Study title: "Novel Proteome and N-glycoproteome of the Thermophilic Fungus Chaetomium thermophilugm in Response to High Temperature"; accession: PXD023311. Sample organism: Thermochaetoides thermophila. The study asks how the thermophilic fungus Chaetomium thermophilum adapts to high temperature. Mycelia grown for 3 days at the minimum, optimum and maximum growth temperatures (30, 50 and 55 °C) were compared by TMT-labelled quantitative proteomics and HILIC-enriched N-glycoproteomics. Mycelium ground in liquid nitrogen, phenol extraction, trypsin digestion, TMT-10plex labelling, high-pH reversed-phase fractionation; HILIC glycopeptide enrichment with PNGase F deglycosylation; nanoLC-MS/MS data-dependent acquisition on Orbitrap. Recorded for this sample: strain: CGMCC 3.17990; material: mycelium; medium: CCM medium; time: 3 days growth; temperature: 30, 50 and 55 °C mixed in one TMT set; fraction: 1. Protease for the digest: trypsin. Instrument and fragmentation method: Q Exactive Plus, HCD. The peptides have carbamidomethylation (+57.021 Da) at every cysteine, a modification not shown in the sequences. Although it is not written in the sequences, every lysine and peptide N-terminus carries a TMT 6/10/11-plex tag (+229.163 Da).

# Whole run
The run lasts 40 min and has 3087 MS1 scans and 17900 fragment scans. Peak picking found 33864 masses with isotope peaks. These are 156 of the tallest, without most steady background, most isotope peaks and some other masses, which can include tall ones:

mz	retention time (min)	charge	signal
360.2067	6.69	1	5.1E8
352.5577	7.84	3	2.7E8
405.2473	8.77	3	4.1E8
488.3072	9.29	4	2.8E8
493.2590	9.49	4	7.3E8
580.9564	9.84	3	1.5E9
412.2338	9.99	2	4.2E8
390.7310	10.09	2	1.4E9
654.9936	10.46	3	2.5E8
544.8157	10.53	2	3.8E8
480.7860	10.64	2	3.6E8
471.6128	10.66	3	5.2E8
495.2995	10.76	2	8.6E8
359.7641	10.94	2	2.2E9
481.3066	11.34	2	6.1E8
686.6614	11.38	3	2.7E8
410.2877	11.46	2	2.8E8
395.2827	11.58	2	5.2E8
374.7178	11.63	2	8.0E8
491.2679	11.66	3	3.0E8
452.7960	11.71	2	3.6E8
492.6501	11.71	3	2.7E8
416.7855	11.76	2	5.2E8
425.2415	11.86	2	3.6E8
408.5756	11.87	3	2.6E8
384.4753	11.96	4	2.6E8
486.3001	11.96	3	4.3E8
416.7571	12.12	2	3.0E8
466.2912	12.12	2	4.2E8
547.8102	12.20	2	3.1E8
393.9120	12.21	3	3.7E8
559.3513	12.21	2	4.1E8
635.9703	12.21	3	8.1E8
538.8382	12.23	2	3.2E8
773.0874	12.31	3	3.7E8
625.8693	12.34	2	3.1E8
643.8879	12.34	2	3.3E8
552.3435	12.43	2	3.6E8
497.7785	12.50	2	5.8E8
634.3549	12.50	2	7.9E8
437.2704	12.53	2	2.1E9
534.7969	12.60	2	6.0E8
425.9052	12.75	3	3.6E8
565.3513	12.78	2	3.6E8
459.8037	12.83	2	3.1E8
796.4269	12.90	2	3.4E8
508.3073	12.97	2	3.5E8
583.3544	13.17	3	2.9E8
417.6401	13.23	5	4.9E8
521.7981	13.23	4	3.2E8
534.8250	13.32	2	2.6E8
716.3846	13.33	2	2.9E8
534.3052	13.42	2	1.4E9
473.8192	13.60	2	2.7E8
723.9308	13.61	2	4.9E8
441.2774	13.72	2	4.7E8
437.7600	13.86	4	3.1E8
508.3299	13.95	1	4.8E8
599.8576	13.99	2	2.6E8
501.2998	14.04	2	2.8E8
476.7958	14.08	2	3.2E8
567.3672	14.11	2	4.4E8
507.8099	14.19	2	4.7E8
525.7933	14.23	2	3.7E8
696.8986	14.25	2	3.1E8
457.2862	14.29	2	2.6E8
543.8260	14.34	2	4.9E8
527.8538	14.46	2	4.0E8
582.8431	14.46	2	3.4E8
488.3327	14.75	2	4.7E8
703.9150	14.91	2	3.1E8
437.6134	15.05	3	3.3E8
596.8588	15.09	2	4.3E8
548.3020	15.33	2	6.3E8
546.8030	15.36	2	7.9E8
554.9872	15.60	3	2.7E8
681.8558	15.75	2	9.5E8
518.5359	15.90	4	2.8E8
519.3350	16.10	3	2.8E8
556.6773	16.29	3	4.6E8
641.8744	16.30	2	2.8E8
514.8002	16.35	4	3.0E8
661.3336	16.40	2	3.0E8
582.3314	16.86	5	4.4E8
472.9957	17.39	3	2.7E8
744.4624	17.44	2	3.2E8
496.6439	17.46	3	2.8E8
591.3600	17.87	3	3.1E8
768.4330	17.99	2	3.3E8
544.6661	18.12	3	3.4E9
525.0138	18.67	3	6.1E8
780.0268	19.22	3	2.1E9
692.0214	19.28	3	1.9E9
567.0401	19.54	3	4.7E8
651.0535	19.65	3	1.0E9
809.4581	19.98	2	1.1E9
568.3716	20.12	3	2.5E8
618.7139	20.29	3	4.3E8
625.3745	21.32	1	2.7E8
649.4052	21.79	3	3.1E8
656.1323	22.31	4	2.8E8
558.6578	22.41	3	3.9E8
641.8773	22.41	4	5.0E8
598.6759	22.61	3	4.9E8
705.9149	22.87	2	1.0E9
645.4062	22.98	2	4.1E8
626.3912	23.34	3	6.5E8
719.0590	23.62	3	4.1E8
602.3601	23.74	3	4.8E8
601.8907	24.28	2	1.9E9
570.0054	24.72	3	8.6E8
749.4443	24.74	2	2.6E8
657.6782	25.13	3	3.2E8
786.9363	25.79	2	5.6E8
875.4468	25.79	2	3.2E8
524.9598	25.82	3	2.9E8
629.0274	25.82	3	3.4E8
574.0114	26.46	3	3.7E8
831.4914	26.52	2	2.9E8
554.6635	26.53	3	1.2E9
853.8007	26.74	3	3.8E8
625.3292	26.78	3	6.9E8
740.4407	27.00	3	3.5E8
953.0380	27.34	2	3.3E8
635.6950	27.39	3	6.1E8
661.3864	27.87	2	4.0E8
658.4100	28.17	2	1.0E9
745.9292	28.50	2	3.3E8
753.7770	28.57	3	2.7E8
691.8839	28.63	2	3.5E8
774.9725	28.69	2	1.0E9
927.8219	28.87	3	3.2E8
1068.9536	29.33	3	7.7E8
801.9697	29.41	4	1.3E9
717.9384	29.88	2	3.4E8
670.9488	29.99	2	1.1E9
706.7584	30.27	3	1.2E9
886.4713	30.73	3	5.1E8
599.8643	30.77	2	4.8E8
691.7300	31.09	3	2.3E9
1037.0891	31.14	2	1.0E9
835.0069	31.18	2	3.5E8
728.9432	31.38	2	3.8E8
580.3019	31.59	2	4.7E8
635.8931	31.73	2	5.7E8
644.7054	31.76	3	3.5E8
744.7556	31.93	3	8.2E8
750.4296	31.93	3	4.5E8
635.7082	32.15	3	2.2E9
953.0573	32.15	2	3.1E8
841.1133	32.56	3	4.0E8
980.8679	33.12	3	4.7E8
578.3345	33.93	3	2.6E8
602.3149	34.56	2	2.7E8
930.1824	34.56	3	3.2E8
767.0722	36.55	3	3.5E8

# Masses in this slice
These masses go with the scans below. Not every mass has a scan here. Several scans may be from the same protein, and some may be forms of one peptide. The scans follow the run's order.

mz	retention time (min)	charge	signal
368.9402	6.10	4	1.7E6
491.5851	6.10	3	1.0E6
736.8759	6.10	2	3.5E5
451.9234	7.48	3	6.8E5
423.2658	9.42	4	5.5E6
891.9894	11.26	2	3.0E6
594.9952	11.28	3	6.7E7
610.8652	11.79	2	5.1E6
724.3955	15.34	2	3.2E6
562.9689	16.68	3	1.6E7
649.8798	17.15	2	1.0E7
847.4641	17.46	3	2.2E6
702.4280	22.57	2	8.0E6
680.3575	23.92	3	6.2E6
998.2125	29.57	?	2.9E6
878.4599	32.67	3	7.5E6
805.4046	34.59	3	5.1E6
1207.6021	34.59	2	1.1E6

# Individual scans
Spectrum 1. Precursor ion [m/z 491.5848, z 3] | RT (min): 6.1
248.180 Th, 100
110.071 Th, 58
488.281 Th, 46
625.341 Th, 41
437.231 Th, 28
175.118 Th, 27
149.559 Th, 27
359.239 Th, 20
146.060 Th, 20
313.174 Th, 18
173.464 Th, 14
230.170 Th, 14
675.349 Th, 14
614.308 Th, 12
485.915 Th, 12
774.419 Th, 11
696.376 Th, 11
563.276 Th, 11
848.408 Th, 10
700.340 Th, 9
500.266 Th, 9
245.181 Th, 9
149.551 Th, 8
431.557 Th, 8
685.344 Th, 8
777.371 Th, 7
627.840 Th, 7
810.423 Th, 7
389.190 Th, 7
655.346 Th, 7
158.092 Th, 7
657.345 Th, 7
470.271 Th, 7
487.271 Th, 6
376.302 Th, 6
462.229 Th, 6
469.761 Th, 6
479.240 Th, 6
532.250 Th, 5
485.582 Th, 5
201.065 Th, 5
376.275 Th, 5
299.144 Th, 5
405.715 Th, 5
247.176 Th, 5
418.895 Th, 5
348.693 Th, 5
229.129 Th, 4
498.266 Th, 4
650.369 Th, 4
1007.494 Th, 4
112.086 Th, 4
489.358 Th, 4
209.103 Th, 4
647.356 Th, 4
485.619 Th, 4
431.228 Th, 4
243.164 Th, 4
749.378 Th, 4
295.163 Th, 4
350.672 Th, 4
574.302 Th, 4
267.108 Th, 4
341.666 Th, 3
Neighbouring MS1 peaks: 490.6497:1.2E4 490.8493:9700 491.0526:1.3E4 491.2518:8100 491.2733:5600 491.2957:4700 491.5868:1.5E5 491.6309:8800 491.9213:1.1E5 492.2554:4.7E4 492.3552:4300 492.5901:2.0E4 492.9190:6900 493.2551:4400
First choice: W(+31.99)SQNAHELAR (confidence 0.85)
Protein: Uncharacterized protein (CTHT_0003030, G0RZI0, Chaetomium thermophilum)
Fragment annotation:
| m/z | ion |
|---|---|
| 110.071 | imm. H |
| 112.086 | imm. R-NH3 |
| 158.092 | y1-NH3 |
| 175.118 | y1 |
| 209.103 | internal-AH |
| 229.129 | y2-NH3 |
| 230.170 | cleaved tag |
| 267.108 | internal-HE |
| 313.174 | y5++ |
| 348.693 | y6++ |
| 359.239 | y3 |
| 405.715 | y7++ |
| 470.271 | y4-H2O |
| 485.582 | precursor-H2O+++ |
| 488.281 | y4 |
| 625.341 | y5 |
| 696.376 | y6 |
| 749.378 | a4 |
| 777.371 | b4 |
| 810.423 | y7 |
| 848.408 | b5 |
| 1007.494 | y9-H2O |

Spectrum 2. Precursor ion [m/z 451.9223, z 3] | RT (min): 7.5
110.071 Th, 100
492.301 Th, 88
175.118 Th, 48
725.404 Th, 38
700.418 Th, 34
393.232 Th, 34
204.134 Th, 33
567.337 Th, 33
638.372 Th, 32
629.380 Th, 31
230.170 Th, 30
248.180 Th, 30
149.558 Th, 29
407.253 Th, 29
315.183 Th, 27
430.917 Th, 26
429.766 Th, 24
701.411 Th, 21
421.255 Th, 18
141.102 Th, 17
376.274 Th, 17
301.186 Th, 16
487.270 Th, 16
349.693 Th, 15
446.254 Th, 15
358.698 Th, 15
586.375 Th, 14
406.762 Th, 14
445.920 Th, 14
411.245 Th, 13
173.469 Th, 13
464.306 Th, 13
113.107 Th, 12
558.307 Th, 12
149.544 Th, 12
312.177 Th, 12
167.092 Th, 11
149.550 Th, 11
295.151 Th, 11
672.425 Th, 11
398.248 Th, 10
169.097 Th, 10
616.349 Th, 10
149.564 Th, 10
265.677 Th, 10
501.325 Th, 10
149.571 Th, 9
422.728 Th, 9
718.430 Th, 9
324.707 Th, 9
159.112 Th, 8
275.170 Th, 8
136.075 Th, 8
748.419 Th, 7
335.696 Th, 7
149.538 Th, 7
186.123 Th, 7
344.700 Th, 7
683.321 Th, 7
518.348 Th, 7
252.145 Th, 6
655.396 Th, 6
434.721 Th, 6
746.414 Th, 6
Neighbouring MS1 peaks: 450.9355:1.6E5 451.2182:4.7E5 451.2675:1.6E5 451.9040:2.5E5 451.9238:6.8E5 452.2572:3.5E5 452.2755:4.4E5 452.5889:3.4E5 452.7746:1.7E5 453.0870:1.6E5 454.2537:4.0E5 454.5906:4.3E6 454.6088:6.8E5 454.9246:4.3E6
First choice: YVHSAGVVHR (confidence 0.99)
Protein: Mitogen-activated protein kinase (CTHT_0039110, G0S3W4, Chaetomium thermophilum)
Fragment annotation:
| m/z | ion |
|---|---|
| 110.071 | imm. H |
| 136.075 | imm. Y |
| 175.118 | y1 |
| 230.170 | cleaved tag |
| 295.151 | y2-NH3 |
| 312.177 | y2 |
| 315.183 | b3++ |
| 349.693 | b4-H2O++ |
| 358.698 | b4++ |
| 393.232 | b1 |
| 411.245 | y3 |
| 422.728 | b6++ |
| 445.920 | precursor-H2O+++ |
| 446.254 | precursor-H2O+++ isotope |
| 464.306 | a2 |
| 492.301 | b2 |
| 567.337 | y5 |
| 638.372 | y6 |
| 725.404 | y7 |

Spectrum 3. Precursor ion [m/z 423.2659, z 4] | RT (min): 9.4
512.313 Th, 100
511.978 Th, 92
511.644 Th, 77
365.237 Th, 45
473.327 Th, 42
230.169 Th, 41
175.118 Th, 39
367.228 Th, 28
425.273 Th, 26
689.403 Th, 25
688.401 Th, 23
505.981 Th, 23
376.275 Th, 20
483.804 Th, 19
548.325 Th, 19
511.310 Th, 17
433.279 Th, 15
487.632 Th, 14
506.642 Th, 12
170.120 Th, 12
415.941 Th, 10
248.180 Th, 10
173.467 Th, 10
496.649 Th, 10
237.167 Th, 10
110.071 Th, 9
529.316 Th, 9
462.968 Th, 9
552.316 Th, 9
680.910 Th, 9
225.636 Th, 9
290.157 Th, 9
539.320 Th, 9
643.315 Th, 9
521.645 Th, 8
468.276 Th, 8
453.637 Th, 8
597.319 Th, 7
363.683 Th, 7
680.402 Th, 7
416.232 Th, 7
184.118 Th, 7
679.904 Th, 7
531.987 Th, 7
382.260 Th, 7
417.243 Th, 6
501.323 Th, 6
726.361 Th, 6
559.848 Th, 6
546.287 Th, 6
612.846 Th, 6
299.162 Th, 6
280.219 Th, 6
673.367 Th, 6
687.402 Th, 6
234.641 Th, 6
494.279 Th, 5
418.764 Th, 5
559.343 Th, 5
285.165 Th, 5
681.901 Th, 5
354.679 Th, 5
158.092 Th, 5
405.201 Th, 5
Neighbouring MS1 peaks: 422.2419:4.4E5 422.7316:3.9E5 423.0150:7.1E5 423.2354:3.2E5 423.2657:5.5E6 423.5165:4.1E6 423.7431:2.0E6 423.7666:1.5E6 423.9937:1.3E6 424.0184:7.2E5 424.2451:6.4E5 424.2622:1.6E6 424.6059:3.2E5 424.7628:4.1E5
First choice: KAKEELER (confidence 0.60)
Protein: Uncharacterized protein (CTHT_0003030, G0RZI0, Chaetomium thermophilum), if the peptide is right
Fragment annotation:
| m/z | ion |
|---|---|
| 158.092 | y1-NH3 |
| 175.118 | y1 |
| 230.169 | cleaved tag |
| 382.260 | b4+++ |
| 417.243 | y3 |
| 418.764 | precursor-H2O++++ |
| 425.273 | b5+++ |
| 462.968 | b6+++ |
| 505.981 | b7+++ |
| 546.287 | y4 |
| 552.316 | y7++ |

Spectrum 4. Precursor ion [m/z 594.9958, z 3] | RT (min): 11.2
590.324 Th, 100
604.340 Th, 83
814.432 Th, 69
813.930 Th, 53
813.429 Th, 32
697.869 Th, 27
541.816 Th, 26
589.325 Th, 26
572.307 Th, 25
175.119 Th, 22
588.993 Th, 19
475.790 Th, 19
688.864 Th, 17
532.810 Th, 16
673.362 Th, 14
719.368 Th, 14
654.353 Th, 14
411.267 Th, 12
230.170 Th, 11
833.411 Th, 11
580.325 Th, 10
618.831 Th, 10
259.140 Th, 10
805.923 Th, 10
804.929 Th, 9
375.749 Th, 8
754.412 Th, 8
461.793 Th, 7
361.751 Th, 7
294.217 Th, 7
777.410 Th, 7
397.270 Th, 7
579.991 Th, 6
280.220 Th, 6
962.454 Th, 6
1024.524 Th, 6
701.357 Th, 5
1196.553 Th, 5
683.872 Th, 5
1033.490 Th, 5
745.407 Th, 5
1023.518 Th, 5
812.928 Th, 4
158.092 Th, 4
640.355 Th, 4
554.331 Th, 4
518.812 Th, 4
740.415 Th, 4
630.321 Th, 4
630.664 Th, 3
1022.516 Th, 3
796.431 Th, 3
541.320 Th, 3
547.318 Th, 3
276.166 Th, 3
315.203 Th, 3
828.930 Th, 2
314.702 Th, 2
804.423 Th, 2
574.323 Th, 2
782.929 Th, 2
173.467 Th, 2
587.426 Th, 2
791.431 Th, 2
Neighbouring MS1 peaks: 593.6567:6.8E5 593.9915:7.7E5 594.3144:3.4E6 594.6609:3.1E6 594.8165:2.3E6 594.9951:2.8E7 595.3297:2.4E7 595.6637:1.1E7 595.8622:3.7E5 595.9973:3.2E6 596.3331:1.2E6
First choice: KYAENN(+0.98)GASITR (confidence 0.99)
Protein: Large ribosomal subunit protein uL3 (CTHT_0004490, G0RXW1, Chaetomium thermophilum)
Fragment annotation:
| m/z | ion |
|---|---|
| 158.092 | y1-NH3 |
| 175.119 | y1 |
| 230.170 | cleaved tag |
| 259.140 | y2-NH3 |
| 276.166 | y2 |
| 294.217 | b1++ |
| 375.749 | b2++ |
| 411.267 | b3++ |
| 475.790 | b4++ |
| 532.810 | b5++ |
| 547.318 | y5 |
| 587.426 | b1 |
| 588.993 | precursor-H2O+++ |
| 589.325 | precursor-NH3+++ |
| 590.324 | b6++ |
| 604.340 | y6 |
| 618.831 | b7++ |
| 654.353 | b8++ |
| 688.864 | b9-H2O++ |
| 697.869 | b9++ |
| 701.357 | y7-H2O |
| 719.368 | y7 |
| 745.407 | b10-H2O++ |
| 754.412 | b10++ |
| 804.929 | b11++ |
| 833.411 | y8 |
| 962.454 | y9 |
| 1033.490 | y10 |
| 1196.553 | y11 |

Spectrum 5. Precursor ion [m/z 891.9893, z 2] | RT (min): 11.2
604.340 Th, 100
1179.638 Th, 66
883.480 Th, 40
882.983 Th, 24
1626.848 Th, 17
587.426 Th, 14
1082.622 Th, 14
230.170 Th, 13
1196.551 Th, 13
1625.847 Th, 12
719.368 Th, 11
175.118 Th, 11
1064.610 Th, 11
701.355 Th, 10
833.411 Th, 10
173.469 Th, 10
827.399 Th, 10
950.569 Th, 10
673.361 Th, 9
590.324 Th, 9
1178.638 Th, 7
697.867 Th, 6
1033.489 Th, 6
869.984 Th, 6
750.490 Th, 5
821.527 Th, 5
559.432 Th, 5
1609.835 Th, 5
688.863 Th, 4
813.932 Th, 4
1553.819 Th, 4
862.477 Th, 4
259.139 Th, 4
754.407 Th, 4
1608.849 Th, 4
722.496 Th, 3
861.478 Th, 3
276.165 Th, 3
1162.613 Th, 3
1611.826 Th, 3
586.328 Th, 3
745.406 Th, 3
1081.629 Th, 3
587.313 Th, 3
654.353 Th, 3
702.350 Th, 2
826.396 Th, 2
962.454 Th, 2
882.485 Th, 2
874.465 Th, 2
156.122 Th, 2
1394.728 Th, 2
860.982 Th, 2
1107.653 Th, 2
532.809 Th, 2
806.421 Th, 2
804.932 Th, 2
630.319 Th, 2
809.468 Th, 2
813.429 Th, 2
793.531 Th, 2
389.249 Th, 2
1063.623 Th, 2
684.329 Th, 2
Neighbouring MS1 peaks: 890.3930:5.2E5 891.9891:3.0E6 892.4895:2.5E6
Same neutral mass as scan 4, in a different charge state and at about the same time. The peaks in common include scan 4's y1, y2, y6, y7, y8, y9, y10 and y11.
First choice: KYAENN(+0.98)GASITR (confidence 0.99)
Protein: Large ribosomal subunit protein uL3 (CTHT_0004490, G0RXW1, Chaetomium thermophilum)
Fragment annotation:
| m/z | ion |
|---|---|
| 175.118 | y1 |
| 230.170 | cleaved tag |
| 259.139 | y2-NH3 |
| 276.165 | y2 |
| 389.249 | y3 |
| 559.432 | a1 |
| 586.328 | y6-H2O |
| 587.313 | y6-NH3 |
| 587.426 | b1 |
| 590.324 | b6++ |
| 604.340 | y6 |
| 654.353 | b8++ |
| 688.863 | b9-H2O++ |
| 697.867 | b9++ |
| 701.355 | y7-H2O |
| 719.368 | y7 |
| 722.496 | a2 |
| 745.406 | b10-H2O++ |
| 750.490 | b2 |
| 754.407 | b10++ |
| 793.531 | a3 |
| 804.932 | b11++ |
| 821.527 | b3 |
| 833.411 | y8 |
| 882.983 | precursor-H2O++ |
| 883.480 | precursor-NH3++ |
| 950.569 | b4 |
| 962.454 | y9 |
| 1033.489 | y10 |
| 1064.610 | b5 |
| 1162.613 | b6-NH3 |
| 1179.638 | b6 |
| 1196.551 | y11 |
| 1394.728 | b9 |
| 1608.849 | b11 |

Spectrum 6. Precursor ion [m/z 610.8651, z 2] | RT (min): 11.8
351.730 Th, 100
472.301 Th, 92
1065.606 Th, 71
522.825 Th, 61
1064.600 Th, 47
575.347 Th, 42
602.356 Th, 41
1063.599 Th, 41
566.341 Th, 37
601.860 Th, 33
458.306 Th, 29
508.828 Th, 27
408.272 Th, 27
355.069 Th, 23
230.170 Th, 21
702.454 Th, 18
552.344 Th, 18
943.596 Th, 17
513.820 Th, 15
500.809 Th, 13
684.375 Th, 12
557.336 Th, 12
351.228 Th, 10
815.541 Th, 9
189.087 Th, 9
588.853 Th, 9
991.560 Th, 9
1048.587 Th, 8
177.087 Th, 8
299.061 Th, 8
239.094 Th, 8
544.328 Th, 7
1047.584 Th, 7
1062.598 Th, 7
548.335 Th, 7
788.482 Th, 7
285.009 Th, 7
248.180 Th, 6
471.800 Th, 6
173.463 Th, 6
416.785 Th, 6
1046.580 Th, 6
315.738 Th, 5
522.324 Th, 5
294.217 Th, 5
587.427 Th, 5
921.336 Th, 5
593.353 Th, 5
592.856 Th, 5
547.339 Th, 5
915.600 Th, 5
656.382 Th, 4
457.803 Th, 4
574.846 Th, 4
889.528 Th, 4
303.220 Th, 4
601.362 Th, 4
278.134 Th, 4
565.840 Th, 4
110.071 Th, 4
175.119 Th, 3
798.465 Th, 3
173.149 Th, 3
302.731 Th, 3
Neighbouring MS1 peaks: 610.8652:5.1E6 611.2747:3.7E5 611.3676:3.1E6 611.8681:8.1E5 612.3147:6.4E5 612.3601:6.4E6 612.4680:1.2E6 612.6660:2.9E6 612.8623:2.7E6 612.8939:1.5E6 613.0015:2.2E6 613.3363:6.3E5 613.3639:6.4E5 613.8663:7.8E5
First choice: KDLQTSA (confidence 0.70)
Protein: Large ribosomal subunit protein uL3 (CTHT_0004490, G0RXW1, Chaetomium thermophilum), if the peptide is right
Fragment annotation:
| m/z | ion |
|---|---|
| 177.087 | y2 |
| 230.170 | cleaved tag |
| 278.134 | y3 |
| 472.301 | b4++ |
| 513.820 | b5-H2O++ |
| 522.825 | b5++ |
| 557.336 | b6-H2O++ |
| 566.341 | b6++ |
| 587.427 | b1 |
| 601.860 | precursor-H2O++ |
| 602.356 | precursor-NH3++ |
| 702.454 | b2 |
| 815.541 | b3 |
| 915.600 | a4 |
| 943.596 | b4 |

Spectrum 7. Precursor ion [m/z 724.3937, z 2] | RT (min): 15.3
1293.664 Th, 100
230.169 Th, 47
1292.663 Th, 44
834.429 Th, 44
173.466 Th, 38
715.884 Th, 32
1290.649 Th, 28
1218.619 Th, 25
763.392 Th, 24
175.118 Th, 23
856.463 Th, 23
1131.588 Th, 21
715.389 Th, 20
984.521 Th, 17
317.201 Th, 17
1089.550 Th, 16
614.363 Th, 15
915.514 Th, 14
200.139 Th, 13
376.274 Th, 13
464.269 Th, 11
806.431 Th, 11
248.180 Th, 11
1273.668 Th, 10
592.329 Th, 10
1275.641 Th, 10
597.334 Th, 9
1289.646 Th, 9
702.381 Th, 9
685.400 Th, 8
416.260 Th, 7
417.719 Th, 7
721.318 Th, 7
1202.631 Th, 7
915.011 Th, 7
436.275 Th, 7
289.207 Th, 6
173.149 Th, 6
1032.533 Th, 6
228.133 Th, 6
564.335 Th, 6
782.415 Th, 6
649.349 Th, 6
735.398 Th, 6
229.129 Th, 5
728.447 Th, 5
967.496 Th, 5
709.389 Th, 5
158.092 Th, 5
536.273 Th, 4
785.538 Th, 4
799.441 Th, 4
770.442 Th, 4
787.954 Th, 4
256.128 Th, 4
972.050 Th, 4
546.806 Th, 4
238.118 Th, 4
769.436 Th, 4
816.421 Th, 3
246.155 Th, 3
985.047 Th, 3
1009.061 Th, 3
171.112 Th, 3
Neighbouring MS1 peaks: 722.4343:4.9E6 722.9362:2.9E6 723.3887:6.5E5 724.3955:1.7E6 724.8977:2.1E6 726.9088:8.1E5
First choice: SFQGNAPTGLAR (confidence 0.99)
Protein: Peptidase S8/S53 domain-containing protein (CTHT_0047840, G0SAU7, Chaetomium thermophilum)
Fragment annotation:
| m/z | ion |
|---|---|
| 158.092 | y1-NH3 |
| 171.112 | internal-GL |
| 175.118 | y1 |
| 229.129 | y2-NH3 |
| 230.169 | cleaved tag |
| 238.118 | internal-PTG-H2O |
| 246.155 | y2 |
| 256.128 | internal-PTG |
| 289.207 | a1 |
| 317.201 | b1 |
| 416.260 | y4 |
| 436.275 | a2 |
| 464.269 | b2 |
| 564.335 | a3 |
| 592.329 | b3 |
| 597.334 | y6-NH3 |
| 614.363 | y6 |
| 649.349 | b4 |
| 685.400 | y7 |
| 715.389 | precursor-H2O++ |
| 715.884 | precursor-NH3++ |
| 735.398 | a5 |
| 763.392 | b5 |
| 782.415 | y8-NH3 |
| 799.441 | y8 |
| 806.431 | a6 |
| 816.421 | b6-H2O |
| 834.429 | b6 |
| 856.463 | y9 |
| 967.496 | y10-NH3 |
| 984.521 | y10 |
| 1032.533 | b8 |
| 1089.550 | b9 |
| 1131.588 | y11 |
| 1202.631 | b10 |
| 1273.668 | b11 |

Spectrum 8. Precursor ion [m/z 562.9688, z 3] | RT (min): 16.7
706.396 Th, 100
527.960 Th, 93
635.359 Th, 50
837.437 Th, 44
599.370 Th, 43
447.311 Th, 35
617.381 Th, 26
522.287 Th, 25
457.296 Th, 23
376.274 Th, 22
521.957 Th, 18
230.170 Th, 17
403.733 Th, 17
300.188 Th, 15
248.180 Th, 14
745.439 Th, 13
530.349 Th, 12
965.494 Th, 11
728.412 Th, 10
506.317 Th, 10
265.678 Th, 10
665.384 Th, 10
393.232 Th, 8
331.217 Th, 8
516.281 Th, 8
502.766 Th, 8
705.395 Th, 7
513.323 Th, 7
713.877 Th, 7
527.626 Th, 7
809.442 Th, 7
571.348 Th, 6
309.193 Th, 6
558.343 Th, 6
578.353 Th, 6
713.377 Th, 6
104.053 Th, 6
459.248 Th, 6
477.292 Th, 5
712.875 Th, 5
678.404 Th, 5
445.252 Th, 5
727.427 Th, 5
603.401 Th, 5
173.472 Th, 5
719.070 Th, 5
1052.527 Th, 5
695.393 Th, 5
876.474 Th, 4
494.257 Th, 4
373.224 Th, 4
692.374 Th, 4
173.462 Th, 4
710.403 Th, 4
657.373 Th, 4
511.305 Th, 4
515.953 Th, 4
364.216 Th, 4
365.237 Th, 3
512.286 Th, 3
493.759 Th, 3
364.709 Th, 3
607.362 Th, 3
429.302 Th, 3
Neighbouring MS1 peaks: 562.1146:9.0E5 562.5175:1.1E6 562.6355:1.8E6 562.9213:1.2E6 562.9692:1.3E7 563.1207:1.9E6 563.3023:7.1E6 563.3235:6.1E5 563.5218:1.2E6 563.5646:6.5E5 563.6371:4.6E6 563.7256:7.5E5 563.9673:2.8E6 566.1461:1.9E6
First choice: no peptide assigned

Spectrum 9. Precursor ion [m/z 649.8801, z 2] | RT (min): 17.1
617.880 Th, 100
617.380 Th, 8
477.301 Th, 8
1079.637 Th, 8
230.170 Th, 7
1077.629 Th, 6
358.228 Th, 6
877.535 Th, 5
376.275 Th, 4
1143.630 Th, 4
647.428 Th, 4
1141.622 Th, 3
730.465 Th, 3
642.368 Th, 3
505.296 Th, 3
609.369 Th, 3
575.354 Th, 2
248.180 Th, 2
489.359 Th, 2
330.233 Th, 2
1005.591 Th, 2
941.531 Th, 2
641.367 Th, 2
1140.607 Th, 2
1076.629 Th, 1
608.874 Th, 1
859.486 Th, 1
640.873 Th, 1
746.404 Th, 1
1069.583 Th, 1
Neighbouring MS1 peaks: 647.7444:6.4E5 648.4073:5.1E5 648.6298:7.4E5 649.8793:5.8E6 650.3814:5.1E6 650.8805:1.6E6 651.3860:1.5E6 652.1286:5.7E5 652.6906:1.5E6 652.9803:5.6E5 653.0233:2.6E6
First choice: QFM(+15.99)GTLK (confidence 0.99)
Protein: Large ribosomal subunit protein uL3 (CTHT_0004490, G0RXW1, Chaetomium thermophilum)
Fragment annotation:
| m/z | ion |
|---|---|
| 230.170 | cleaved tag |
| 330.233 | a1 |
| 358.228 | b1 |
| 376.275 | y1 |
| 477.301 | a2 |
| 489.359 | y2 |
| 505.296 | b2 |
| 617.880 | precursor-CH4SO++ |
| 640.873 | precursor-H2O++ |
| 641.367 | precursor-NH3++ |
| 647.428 | y4 |
| 730.465 | y5-CH4SO |
| 746.404 | b5-CH4SO |
| 859.486 | b6-CH4SO |
| 877.535 | y6-CH4SO |
| 941.531 | y6 |

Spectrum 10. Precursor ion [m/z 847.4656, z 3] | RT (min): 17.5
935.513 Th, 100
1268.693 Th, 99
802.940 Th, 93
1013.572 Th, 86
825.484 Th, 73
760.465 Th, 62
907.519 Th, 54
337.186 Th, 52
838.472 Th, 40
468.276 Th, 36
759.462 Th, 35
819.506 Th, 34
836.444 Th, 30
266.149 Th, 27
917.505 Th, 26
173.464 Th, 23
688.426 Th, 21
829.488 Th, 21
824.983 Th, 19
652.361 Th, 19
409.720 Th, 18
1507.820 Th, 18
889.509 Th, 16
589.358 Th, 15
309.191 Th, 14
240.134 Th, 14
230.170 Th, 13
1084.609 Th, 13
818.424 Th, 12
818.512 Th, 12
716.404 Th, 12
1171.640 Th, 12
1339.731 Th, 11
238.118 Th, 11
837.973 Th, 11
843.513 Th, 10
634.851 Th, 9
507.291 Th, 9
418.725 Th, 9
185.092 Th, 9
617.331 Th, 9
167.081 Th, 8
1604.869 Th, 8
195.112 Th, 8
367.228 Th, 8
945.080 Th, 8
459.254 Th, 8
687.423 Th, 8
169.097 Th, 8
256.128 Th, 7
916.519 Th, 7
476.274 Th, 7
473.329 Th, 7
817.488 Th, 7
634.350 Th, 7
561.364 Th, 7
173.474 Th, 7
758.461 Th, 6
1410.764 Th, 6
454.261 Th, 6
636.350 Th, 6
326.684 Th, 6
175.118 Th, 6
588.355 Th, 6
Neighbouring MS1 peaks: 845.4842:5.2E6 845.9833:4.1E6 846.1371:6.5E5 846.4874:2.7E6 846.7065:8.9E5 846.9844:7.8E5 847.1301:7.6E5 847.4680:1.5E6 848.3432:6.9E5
First choice: HTPSPSVPPAAPSAPSIVINQSR picked at isotope +1 (confidence 0.99)
Protein: Uncharacterized protein (CTHT_0003030, G0RZI0, Chaetomium thermophilum)
Fragment annotation:
| m/z | ion |
|---|---|
| 167.081 | internal-PS-H2O |
| 169.097 | internal-PA |
| 175.118 | y1 |
| 185.092 | internal-PS |
| 195.112 | internal-PP |
| 230.170 | cleaved tag |
| 238.118 | internal-APS-H2O |
| 240.134 | internal-PAA |
| 256.128 | internal-APS |
| 266.149 | internal-PPA |
| 326.684 | b4++ |
| 337.186 | internal-PPAA |
| 367.228 | b1 |
| 409.720 | b6-H2O++ |
| 418.725 | b6++ |
| 459.254 | b7-H2O++ |
| 468.276 | b2 |
| 507.291 | y9++ |
| 617.331 | y5 |
| 634.350 | b4-H2O |
| 634.851 | y12++ |
| 636.350 | b11++ |
| 652.361 | b4 |
| 716.404 | y6 |
| 802.940 | y16++ |
| 829.488 | y7 |
| 836.444 | b6 |
| 907.519 | a7 |
| 916.519 | y8 |
| 917.505 | b7-H2O |
| 935.513 | b7 |
| 1013.572 | y9 |
| 1084.609 | y10 |
| 1171.640 | y11 |
| 1268.693 | y12 |
| 1339.731 | y13 |
| 1410.764 | y14 |
| 1507.820 | y15 |
| 1604.869 | y16 |

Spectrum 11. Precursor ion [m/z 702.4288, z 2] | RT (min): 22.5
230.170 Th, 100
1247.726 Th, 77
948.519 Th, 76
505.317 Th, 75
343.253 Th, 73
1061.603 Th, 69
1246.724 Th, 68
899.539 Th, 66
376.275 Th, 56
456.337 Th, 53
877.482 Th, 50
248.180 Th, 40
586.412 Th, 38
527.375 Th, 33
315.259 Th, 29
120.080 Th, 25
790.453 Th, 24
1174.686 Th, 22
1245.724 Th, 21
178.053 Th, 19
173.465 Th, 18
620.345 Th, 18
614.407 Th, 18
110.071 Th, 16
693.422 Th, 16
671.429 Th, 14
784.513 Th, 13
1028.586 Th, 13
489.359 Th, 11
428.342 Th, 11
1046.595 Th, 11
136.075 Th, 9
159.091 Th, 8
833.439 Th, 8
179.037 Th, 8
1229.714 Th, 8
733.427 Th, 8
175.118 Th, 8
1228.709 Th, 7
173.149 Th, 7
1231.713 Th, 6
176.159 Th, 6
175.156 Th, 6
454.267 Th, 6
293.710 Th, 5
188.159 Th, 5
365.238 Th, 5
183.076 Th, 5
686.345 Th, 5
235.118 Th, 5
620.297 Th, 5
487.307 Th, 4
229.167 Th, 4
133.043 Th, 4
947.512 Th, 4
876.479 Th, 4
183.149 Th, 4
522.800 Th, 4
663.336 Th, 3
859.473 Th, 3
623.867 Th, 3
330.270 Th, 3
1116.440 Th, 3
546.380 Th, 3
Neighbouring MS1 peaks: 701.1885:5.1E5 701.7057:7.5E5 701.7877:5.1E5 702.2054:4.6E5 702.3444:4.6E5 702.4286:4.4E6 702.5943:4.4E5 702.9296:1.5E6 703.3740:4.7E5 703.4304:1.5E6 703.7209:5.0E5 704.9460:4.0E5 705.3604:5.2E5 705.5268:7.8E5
First choice: LIASGLDEK (confidence 0.99)
Protein: Uncharacterized protein (CTHT_0003030, G0RZI0, Chaetomium thermophilum)
Fragment annotation:
| m/z | ion |
|---|---|
| 230.170 | cleaved tag |
| 315.259 | a1 |
| 343.253 | b1 |
| 376.275 | y1 |
| 428.342 | a2 |
| 456.337 | b2 |
| 487.307 | y2-H2O |
| 505.317 | y2 |
| 527.375 | b3 |
| 586.412 | a4 |
| 614.407 | b4 |
| 620.345 | y3 |
| 671.429 | b5 |
| 693.422 | precursor-H2O++ |
| 733.427 | y4 |
| 784.513 | b6 |
| 790.453 | y5 |
| 859.473 | y6-H2O |
| 877.482 | y6 |
| 899.539 | b7 |
| 948.519 | y7 |
| 1028.586 | b8 |
| 1061.603 | y8 |

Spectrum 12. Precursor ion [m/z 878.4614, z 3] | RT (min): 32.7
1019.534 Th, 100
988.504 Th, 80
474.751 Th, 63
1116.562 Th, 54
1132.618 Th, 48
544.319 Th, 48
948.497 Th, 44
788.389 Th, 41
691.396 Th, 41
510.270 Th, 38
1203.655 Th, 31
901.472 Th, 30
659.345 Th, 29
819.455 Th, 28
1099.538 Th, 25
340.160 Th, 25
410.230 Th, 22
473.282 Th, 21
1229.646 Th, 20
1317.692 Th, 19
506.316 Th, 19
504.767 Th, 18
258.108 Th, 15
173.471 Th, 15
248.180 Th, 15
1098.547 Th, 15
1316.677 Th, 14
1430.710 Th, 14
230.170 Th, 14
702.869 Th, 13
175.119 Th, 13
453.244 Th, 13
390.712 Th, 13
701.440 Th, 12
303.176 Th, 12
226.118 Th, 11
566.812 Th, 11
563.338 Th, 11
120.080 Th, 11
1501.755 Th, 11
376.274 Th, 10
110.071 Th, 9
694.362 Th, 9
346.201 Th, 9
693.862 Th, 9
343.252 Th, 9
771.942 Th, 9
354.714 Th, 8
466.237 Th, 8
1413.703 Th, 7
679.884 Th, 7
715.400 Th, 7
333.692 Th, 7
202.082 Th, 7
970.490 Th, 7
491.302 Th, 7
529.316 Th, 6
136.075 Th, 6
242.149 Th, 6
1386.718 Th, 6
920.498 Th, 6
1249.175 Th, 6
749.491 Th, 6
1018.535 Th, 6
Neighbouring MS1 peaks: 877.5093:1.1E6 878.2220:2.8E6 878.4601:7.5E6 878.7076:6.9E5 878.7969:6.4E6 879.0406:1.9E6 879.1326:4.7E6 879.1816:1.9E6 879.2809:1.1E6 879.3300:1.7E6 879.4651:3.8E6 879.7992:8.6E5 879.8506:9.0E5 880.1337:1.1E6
First choice: LYGQQEALANSLQSLEDAGIQR (confidence 0.99)
Protein: Mediator of RNA polymerase II transcription subunit 7 (CTHT_0064270, G0SEM4, Chaetomium thermophilum)
Fragment annotation:
| m/z | ion |
|---|---|
| 136.075 | imm. Y |
| 175.119 | y1 |
| 202.082 | internal-NS |
| 230.170 | cleaved tag |
| 242.149 | internal-LQ |
| 258.108 | internal-QE |
| 303.176 | y2 |
| 343.252 | b1 |
| 473.282 | y4 |
| 506.316 | b2 |
| 544.319 | y5 |
| 563.338 | b3 |
| 659.345 | y6 |
| 691.396 | b4 |
| 788.389 | y7 |
| 819.455 | b5 |
| 901.472 | y8 |
| 920.498 | a6 |
| 948.497 | b6 |
| 970.490 | y9-H2O |
| 988.504 | y9 |
| 1019.534 | b7 |
| 1098.547 | y10-H2O |
| 1099.538 | y10-NH3 |
| 1116.562 | y10 |
| 1132.618 | b8 |
| 1203.655 | b9 |
| 1229.646 | y11 |
| 1316.677 | y12 |
| 1317.692 | b10 |
| 1386.718 | b11-H2O |
| 1413.703 | y13-NH3 |
| 1430.710 | y13 |
| 1501.755 | y14 |

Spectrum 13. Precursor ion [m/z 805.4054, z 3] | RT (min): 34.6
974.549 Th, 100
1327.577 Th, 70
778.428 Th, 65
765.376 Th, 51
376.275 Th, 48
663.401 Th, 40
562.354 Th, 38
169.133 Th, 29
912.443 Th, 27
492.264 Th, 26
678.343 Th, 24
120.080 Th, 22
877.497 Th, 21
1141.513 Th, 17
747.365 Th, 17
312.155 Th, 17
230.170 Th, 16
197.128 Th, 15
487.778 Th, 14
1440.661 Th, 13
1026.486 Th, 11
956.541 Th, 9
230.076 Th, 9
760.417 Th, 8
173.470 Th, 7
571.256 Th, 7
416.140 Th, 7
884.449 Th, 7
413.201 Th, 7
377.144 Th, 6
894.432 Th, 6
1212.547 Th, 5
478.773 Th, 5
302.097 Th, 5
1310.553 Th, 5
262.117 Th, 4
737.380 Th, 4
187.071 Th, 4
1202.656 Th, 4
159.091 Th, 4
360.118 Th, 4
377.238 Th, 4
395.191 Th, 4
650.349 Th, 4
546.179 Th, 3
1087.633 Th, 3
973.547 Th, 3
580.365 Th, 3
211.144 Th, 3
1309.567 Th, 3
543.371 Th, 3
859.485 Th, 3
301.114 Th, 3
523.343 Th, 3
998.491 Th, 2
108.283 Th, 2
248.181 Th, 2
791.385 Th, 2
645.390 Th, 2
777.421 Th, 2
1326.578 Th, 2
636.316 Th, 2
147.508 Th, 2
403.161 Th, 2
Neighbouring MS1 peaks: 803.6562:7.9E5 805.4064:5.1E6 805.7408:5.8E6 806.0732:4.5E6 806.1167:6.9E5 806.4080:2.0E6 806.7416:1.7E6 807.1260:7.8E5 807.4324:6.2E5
First choice: FDWSFNDADLPVDTWK (confidence 0.99)
Protein: Mitogen-activated protein kinase (CTHT_0039110, G0S3W4, Chaetomium thermophilum)
Fragment annotation:
| m/z | ion |
|---|---|
| 120.080 | imm. F |
| 159.091 | imm. W |
| 169.133 | internal-PV-CO |
| 187.071 | internal-DA |
| 197.128 | internal-PV |
| 211.144 | internal-LP |
| 230.076 | internal-ND |
| 230.170 | cleaved tag |
| 262.117 | internal-FN |
| 301.114 | internal-NDA |
| 302.097 | internal-DAD |
| 312.155 | internal-PVD |
| 376.275 | y1 |
| 377.144 | internal-FND |
| 377.238 | b1 |
| 403.161 | internal-DTW |
| 413.201 | internal-PVDT |
| 416.140 | internal-NDAD |
| 478.773 | y6-H2O++ |
| 487.778 | y6++ |
| 492.264 | b2 |
| 562.354 | y2 |
| 645.390 | y3-H2O |
| 650.349 | a3 |
| 663.401 | y3 |
| 678.343 | b3 |
| 737.380 | a4 |
| 747.365 | b4-H2O |
| 760.417 | y4-H2O |
| 765.376 | b4 |
| 778.428 | y4 |
| 859.485 | y5-H2O |
| 877.497 | y5 |
| 884.449 | a5 |
| 894.432 | b5-H2O |
| 912.443 | b5 |
| 956.541 | y6-H2O |
| 974.549 | y6 |
| 998.491 | a6 |
| 1026.486 | b6 |
| 1087.633 | y7 |
| 1141.513 | b7 |
| 1202.656 | y8 |
| 1212.547 | b8 |
| 1309.567 | b9-H2O |
| 1310.553 | b9-NH3 |
| 1327.577 | b9 |
| 1440.661 | b10 |

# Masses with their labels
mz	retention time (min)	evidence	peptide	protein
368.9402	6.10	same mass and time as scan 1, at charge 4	W(+31.99)SQNAHELAR	Uncharacterized protein (G0RZI0)
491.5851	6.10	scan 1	W(+31.99)SQNAHELAR	Uncharacterized protein (G0RZI0)
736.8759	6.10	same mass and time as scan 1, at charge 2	W(+31.99)SQNAHELAR	Uncharacterized protein (G0RZI0)
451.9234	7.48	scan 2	YVHSAGVVHR	Mitogen-activated protein kinase (G0S3W4)
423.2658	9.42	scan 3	KAKEELER (uncertain)	Uncharacterized protein (G0RZI0), if the peptide is right
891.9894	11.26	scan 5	KYAENN(+0.98)GASITR	Large ribosomal subunit protein uL3 (G0RXW1)
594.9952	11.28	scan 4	KYAENN(+0.98)GASITR	Large ribosomal subunit protein uL3 (G0RXW1)
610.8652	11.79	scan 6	KDLQTSA (uncertain)	Large ribosomal subunit protein uL3 (G0RXW1), if the peptide is right
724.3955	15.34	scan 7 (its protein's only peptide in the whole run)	SFQGNAPTGLAR	Peptidase S8/S53 domain-containing protein (G0SAU7) (rests on one peptide)
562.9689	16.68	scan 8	not assigned	-
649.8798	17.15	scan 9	QFM(+15.99)GTLK	Large ribosomal subunit protein uL3 (G0RXW1)
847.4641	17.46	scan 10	HTPSPSVPPAAPSAPSIVINQSR picked at isotope +1	Uncharacterized protein (G0RZI0)
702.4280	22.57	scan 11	LIASGLDEK	Uncharacterized protein (G0RZI0)
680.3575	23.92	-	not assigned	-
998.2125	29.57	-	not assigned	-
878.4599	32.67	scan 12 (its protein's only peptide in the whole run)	LYGQQEALANSLQSLEDAGIQR	Mediator of RNA polymerase II transcription subunit 7 (G0SEM4) (rests on one peptide)
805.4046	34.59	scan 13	FDWSFNDADLPVDTWK	Mitogen-activated protein kinase (G0S3W4)
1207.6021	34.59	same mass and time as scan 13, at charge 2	FDWSFNDADLPVDTWK	Mitogen-activated protein kinase (G0S3W4)

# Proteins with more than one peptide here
- Scans 1, 10 and 11: 3 peptides of Uncharacterized protein (CTHT_0003030, G0RZI0, Chaetomium thermophilum). These scans cover residues 101-123, 216-225 and 570-578 of its 742 residues. Scan 3 may belong here too.
- Scans 2 and 13: 2 peptides of Mitogen-activated protein kinase (CTHT_0039110, G0S3W4, Chaetomium thermophilum). These scans cover residues 131-140 and 315-330 of its 364 residues.
- Scans 4, 5 and 9: 2 peptides of Large ribosomal subunit protein uL3 (CTHT_0004490, G0RXW1, Chaetomium thermophilum). These scans cover residues 136-147 and 379-385 of its 392 residues. Scan 6 may belong here too.